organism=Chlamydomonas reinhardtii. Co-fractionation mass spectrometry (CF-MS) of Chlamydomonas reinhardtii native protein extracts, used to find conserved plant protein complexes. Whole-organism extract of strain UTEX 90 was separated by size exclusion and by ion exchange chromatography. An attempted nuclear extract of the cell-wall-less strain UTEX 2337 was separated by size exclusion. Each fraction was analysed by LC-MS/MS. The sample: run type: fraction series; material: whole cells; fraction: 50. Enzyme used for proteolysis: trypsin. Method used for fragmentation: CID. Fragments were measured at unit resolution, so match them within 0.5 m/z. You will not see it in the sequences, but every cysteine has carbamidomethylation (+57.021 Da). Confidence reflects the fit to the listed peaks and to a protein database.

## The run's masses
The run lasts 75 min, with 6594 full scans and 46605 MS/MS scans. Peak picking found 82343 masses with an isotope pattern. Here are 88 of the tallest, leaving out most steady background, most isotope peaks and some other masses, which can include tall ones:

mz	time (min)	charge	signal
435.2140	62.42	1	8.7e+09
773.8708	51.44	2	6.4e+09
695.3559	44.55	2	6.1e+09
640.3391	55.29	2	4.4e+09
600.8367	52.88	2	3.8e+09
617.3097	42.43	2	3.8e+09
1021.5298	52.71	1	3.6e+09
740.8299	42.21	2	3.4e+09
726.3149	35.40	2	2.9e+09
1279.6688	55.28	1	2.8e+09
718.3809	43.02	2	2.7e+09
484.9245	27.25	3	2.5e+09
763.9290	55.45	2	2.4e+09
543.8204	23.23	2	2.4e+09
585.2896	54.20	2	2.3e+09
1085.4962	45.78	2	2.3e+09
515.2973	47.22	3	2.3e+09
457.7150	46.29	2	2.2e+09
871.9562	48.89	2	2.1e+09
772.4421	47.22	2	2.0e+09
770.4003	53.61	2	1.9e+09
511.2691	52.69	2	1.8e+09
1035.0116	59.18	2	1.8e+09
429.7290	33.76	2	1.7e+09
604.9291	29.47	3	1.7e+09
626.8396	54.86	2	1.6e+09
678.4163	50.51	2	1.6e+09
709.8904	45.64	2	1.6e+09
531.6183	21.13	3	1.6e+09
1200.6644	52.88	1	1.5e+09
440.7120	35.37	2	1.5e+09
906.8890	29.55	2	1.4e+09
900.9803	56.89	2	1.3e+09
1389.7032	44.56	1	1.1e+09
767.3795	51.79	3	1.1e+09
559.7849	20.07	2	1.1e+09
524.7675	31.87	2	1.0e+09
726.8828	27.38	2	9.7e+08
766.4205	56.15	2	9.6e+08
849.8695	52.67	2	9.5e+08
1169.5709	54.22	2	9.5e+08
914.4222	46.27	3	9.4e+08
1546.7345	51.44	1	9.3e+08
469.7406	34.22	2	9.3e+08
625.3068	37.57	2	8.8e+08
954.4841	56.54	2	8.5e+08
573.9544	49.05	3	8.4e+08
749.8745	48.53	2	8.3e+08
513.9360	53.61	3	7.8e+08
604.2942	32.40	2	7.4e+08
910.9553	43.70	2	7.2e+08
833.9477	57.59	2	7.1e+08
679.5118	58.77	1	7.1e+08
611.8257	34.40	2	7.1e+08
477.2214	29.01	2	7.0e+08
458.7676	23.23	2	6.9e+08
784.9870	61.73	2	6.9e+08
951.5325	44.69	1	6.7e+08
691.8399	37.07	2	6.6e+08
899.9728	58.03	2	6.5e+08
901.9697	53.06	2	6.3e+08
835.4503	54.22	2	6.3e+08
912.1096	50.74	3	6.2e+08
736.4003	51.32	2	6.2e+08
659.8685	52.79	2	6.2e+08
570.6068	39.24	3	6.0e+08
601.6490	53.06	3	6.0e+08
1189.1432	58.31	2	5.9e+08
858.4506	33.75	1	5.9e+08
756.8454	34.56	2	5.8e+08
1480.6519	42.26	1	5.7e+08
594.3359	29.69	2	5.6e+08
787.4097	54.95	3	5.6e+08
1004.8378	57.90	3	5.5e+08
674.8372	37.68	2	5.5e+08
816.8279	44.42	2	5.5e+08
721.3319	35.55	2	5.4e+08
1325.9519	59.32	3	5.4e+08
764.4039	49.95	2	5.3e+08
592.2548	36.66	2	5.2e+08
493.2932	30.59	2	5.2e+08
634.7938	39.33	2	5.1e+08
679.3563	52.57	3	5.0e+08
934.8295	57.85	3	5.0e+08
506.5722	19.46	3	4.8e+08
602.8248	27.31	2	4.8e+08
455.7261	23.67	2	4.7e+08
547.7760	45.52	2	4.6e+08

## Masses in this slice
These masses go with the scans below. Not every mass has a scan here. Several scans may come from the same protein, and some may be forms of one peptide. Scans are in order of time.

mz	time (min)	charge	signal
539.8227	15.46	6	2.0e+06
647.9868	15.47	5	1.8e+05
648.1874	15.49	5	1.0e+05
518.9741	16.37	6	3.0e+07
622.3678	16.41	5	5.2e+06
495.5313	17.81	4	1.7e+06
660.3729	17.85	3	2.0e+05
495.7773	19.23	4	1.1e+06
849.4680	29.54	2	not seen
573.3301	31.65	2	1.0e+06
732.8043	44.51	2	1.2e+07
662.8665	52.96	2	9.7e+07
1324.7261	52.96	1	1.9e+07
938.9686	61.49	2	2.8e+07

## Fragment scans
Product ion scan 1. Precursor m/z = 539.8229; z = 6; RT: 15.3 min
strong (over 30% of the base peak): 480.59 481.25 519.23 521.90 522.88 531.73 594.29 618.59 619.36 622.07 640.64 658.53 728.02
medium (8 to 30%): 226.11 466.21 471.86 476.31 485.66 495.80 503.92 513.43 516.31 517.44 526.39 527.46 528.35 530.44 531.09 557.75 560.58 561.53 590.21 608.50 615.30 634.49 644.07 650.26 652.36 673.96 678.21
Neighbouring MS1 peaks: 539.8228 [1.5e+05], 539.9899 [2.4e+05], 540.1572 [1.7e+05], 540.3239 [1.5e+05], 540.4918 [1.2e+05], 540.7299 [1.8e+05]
Shortlist:
1) AAAAKPAAPKPAAAKPAAPQPAAPKPAAPKPGPKK | high
Protein: Uncharacterized protein (CHLRE_06g285401v5, A0A2K3DPX1)
Peak annotations:
594.29 b20³⁺ or b14²⁺
640.64 y20³⁺
658.53 b15²⁺
728.02 y15²⁺
519.23 b18³⁺
673.96 b23³⁺
526.39 y5
608.50 y12²⁺ or y19³⁺
652.36 b8

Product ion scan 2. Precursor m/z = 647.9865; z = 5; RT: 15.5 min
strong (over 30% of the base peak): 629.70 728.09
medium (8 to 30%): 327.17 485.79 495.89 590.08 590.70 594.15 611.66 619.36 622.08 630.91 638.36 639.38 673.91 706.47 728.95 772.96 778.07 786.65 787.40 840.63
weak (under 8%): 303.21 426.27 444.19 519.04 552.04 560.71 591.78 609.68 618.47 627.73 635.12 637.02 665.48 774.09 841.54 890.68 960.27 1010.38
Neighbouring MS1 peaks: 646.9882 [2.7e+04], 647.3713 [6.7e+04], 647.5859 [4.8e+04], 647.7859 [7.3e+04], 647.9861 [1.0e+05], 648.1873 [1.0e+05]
Shortlist:
1) AAAAKPAAPKPAAAKPAAPQPAAPKPAAPKPGPKK with an M+2 precursor | moderate
Protein: Uncharacterized protein (CHLRE_06g285401v5, A0A2K3DPX1), if the peptide is right
Peak annotations:
728.09 y15²⁺
594.15 b20³⁺ or b14²⁺
786.65 y25³⁺
673.91 b23³⁺
840.63 y17²⁺
778.07 b18²⁺
495.89 y10²⁺
890.68 b20²⁺
1010.38 b23²⁺
960.27 y20²⁺

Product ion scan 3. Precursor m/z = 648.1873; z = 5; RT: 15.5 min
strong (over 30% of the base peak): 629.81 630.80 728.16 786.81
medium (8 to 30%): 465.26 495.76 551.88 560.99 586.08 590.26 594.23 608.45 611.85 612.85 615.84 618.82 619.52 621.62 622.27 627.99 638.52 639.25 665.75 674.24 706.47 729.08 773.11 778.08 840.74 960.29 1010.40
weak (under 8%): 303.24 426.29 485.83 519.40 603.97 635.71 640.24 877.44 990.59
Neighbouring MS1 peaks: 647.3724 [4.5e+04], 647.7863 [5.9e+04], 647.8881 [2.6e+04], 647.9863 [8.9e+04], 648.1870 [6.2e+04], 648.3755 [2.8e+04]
Shortlist:
1) AAAAKPAAPKPAAAKPAAPQPAAPKPAAPKPGPKK with an M+3 precursor | low
Protein: Uncharacterized protein (CHLRE_06g285401v5, A0A2K3DPX1), if the peptide is right
Peak annotations:
728.16 y15²⁺
786.81 y25³⁺
594.23 b20³⁺ or b14²⁺
560.99 y17³⁺
778.08 b18²⁺
840.74 y17²⁺
495.76 y10²⁺ or b17³⁺
960.29 y20²⁺
1010.40 b23²⁺
608.45 y12²⁺ or y19³⁺
990.59 y10
877.44 b10

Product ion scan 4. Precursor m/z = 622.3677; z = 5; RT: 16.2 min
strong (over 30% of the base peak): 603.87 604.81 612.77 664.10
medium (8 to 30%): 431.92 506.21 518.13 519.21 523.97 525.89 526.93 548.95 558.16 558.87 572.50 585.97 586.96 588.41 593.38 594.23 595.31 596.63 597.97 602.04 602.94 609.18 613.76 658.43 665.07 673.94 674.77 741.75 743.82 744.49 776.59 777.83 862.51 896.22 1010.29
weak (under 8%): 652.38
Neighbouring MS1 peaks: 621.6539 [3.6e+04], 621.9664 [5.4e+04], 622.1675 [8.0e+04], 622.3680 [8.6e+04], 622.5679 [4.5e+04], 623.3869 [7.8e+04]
Shortlist:
1) AAAAKPAAPKPAAAKPAAPQPAAPKPAAPKPGPK with an M+2 precursor | high
Protein: Uncharacterized protein (CHLRE_06g285401v5, A0A2K3DPX1)
Peak annotations:
664.10 y14²⁺ or y21³⁺
594.23 b20³⁺ or b14²⁺
597.97 y19³⁺
776.59 y16²⁺
896.22 y19²⁺
862.51 y9
658.43 b15²⁺
558.87 b13²⁺
431.92 y9²⁺
1010.29 b23²⁺
652.38 b8

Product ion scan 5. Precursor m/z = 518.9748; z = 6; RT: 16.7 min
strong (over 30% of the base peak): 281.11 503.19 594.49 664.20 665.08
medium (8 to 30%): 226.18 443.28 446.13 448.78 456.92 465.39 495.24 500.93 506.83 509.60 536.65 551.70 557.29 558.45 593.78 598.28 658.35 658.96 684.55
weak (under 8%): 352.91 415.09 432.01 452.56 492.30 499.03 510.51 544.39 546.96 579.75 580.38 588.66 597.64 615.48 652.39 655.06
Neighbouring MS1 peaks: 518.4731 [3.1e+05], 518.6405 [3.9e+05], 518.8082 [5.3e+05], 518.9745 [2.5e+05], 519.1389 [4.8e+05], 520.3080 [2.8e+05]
Shortlist:
1) AAAAKPAAPKPAAAKPAAPQPAAPKPAAPKPGPK with an M+3 precursor | high
Protein: Uncharacterized protein (CHLRE_06g285401v5, A0A2K3DPX1)
Peak annotations:
664.20 y21³⁺ or y14²⁺
594.49 b14²⁺
658.35 b15²⁺
226.18 y2-H2O
544.39 y11²⁺
652.39 b8
432.01 y9²⁺
615.48 y13²⁺
492.30 b6-H2O

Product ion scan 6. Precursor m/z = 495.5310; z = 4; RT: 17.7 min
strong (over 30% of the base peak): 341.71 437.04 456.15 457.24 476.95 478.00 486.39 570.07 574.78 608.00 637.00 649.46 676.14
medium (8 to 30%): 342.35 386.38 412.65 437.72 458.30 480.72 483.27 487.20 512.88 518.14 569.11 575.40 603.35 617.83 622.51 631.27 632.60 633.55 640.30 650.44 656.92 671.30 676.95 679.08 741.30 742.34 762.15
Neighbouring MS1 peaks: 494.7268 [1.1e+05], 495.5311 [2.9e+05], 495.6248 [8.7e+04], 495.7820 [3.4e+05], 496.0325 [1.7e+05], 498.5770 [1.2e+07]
Shortlist:
1) ASVGLKDAVNGREPKPAAAK | very high
Protein: Uncharacterized protein (CHLRE_06g285401v5, A0A2K3DPX1)
Peak annotations:
608.00 y18³⁺
574.78 y17³⁺
649.46 b13²⁺
570.07 y11²⁺
457.24 y5
437.04 y13³⁺
637.00 y19³⁺
762.15 b15²⁺
742.34 b8
512.88 y10²⁺
671.30 b7
458.30 y5 isotope

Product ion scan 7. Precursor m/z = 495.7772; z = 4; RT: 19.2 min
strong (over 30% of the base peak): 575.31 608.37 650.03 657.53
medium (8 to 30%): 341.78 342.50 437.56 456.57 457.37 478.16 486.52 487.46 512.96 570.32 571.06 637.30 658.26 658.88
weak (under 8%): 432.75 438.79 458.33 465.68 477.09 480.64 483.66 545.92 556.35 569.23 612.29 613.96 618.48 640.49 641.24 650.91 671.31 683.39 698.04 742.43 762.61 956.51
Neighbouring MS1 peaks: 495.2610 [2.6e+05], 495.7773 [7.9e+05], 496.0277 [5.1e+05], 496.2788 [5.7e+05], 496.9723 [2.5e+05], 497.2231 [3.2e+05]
Compared with scan 6, the neutral mass is about 0.98 Da heavier. The peaks in common include scan 6's b7, b8, b15²⁺, y5, y10²⁺, y11²⁺, y18³⁺ and y19³⁺.
Shortlist:
1) ASVGLKDAVN[Deamidated]GREPKPAAAK | high
Protein: Uncharacterized protein (CHLRE_06g285401v5, A0A2K3DPX1)
Peak annotations:
608.37 y18³⁺
575.31 y17³⁺
650.03 b13²⁺
342.50 y10³⁺
457.37 y5
637.30 y19³⁺
341.78 y7²⁺
437.56 y13³⁺
512.96 y10²⁺
570.32 y11²⁺
762.61 b15²⁺
742.43 b8
458.33 y5 isotope
671.31 b7
956.51 b10
556.35 b6

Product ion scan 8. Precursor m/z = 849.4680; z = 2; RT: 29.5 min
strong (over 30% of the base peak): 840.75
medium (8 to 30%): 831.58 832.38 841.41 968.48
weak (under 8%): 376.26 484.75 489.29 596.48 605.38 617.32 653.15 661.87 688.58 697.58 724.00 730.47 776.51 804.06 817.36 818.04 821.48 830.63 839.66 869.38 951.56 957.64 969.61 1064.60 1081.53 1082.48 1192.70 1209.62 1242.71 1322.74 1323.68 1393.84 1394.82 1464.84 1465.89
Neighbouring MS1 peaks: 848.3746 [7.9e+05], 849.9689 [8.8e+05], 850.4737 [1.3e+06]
Shortlist:
1) QGRNPSTGAVLQIAASK | very high
Protein: Uncharacterized protein (CHLRE_06g285401v5, A0A2K3DPX1)
Peak annotations:
840.75 precursor-H2O²⁺
968.48 b10
1081.53 b11
605.38 b12²⁺
1322.74 b13
1209.62 b12
1464.84 b15
1082.48 b11 isotope
1465.89 b15 isotope
1242.71 y13
489.29 y5
1393.84 b14
376.26 y4
1394.82 b14 isotope
951.56 b10-NH3
730.47 y7
1192.70 b12-NH3
1323.68 b13 isotope
869.38 b9
617.32 y6
1064.60 b11-NH3
957.64 y10
969.61 b10 isotope

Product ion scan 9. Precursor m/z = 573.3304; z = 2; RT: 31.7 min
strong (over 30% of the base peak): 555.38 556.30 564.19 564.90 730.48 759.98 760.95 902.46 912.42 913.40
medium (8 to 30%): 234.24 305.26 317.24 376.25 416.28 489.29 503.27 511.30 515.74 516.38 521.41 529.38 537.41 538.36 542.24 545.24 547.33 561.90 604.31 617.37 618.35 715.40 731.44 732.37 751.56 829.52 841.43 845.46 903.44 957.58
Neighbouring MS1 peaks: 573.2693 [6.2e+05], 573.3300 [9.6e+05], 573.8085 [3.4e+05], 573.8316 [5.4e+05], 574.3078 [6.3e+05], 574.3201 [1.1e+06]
Relative to scan 8, this peptide measures about 552.28 Da lighter. Shared peaks include scan 8's y4, y5, y6, y7 and y10. Moved by the same mass: that scan's b9 to 317.24 (b4 here), b10 to 416.28 (b5 here), b11 to 529.38 (b6 here), b14 to 841.43 (b9 here), b15 to 912.42 (b10 here).
Shortlist:
1) STGAVLQIAASK | very high
Protein: Uncharacterized protein (CHLRE_06g285401v5, A0A2K3DPX1)
Peak annotations:
564.19 precursor-H2O²⁺
912.42 b10
730.48 y7
913.40 b10 isotope
234.24 y2
841.43 b9
829.52 y8
529.38 b6
957.58 y10
617.37 y6
305.26 y3
731.44 y7 isotope
416.28 b5
376.25 y4
317.24 b4
489.29 y5
511.30 b6-H2O

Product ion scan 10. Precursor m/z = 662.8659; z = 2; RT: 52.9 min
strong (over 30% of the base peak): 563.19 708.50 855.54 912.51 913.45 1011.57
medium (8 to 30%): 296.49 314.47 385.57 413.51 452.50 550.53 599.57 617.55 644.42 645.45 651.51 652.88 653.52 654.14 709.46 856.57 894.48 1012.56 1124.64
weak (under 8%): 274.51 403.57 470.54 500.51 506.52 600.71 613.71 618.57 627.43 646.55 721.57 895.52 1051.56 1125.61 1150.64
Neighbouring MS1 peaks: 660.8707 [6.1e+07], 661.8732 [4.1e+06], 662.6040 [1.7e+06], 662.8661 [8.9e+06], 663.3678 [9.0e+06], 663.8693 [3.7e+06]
Shortlist:
1) VTIVGFGTFEVR | very high
Protein: Uncharacterized protein (CHLRE_06g285401v5, A0A2K3DPX1)
Peak annotations:
912.51 y8
708.50 y6
913.45 y8 isotope
1011.57 y9
855.54 y7
563.19 y10²⁺
296.49 b3-H2O
413.51 b4
599.57 b6-H2O
1012.56 y9 isotope
617.55 b6
385.57 a4
709.46 y6 isotope
550.53 y4
856.57 y7 isotope
651.51 y5
654.14 precursor-H2O²⁺
314.47 b3
452.50 b5-H2O
1124.64 y10
403.57 y3
470.54 b5
600.71 b6-H2O isotope
618.57 b6 isotope
613.71 y11²⁺
274.51 y2
1125.61 y10 isotope
1051.56 b10
1150.64 b11
506.52 y9²⁺

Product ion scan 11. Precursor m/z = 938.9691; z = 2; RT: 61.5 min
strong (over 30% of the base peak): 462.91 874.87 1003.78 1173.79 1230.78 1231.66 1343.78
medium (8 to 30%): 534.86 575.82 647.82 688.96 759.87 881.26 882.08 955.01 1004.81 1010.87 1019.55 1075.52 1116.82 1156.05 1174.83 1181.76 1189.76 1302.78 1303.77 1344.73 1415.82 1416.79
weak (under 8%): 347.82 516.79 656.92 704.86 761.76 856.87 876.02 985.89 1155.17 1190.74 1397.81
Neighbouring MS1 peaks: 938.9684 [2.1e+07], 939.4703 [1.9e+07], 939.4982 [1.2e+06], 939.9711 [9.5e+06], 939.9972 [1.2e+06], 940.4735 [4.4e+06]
Shortlist:
1) AFDSLIGGIEDALIN[Deamidated]GDR | high
Protein: Uncharacterized protein (CHLRE_06g285401v5, A0A2K3DPX1)
Peak annotations:
1230.78 y12
1003.78 y9 or b10
1231.66 y12 isotope
874.87 y8 or b9
1343.78 y13
1173.79 y11
1415.82 b14
1344.73 y13 isotope
1302.78 b13
1416.79 b14 isotope
647.82 b6
1174.83 y11 isotope
759.87 y7
1116.82 y10
1303.77 b13 isotope
1189.76 b12
761.76 b8
1397.81 b14-H2O
1190.74 b12 isotope
704.86 b7

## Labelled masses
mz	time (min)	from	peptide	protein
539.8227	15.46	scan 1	AAAAKPAAPKPAAAKPAAPQPAAPKPAAPKPGPKK	Uncharacterized protein (A0A2K3DPX1)
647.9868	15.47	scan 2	AAAAKPAAPKPAAAKPAAPQPAAPKPAAPKPGPKK with an M+2 precursor (uncertain)	Uncharacterized protein (A0A2K3DPX1), if the peptide is right
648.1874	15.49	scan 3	AAAAKPAAPKPAAAKPAAPQPAAPKPAAPKPGPKK with an M+3 precursor (uncertain)	Uncharacterized protein (A0A2K3DPX1), if the peptide is right
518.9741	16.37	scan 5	AAAAKPAAPKPAAAKPAAPQPAAPKPAAPKPGPK with an M+3 precursor	Uncharacterized protein (A0A2K3DPX1)
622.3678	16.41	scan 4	AAAAKPAAPKPAAAKPAAPQPAAPKPAAPKPGPK with an M+2 precursor	Uncharacterized protein (A0A2K3DPX1)
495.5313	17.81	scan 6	ASVGLKDAVNGREPKPAAAK	Uncharacterized protein (A0A2K3DPX1)
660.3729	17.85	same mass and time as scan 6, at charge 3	ASVGLKDAVNGREPKPAAAK	Uncharacterized protein (A0A2K3DPX1)
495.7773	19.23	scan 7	ASVGLKDAVN[Deamidated]GREPKPAAAK	Uncharacterized protein (A0A2K3DPX1)
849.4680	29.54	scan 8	QGRNPSTGAVLQIAASK	Uncharacterized protein (A0A2K3DPX1)
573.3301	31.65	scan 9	STGAVLQIAASK	Uncharacterized protein (A0A2K3DPX1)
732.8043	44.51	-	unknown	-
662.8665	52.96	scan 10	VTIVGFGTFEVR	Uncharacterized protein (A0A2K3DPX1)
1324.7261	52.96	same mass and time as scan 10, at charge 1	VTIVGFGTFEVR	Uncharacterized protein (A0A2K3DPX1)
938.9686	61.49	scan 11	AFDSLIGGIEDALIN[Deamidated]GDR	Uncharacterized protein (A0A2K3DPX1)

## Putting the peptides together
- Scans 1, 4, 5, 6, 7, 8, 9, 10 and 11: 7 peptides of Uncharacterized protein (CHLRE_06g285401v5, A0A2K3DPX1). These scans cover residues 62-91, 97-113, 119-138 and 144-178 of its 178 residues. Scans 2 and 3 may belong here too.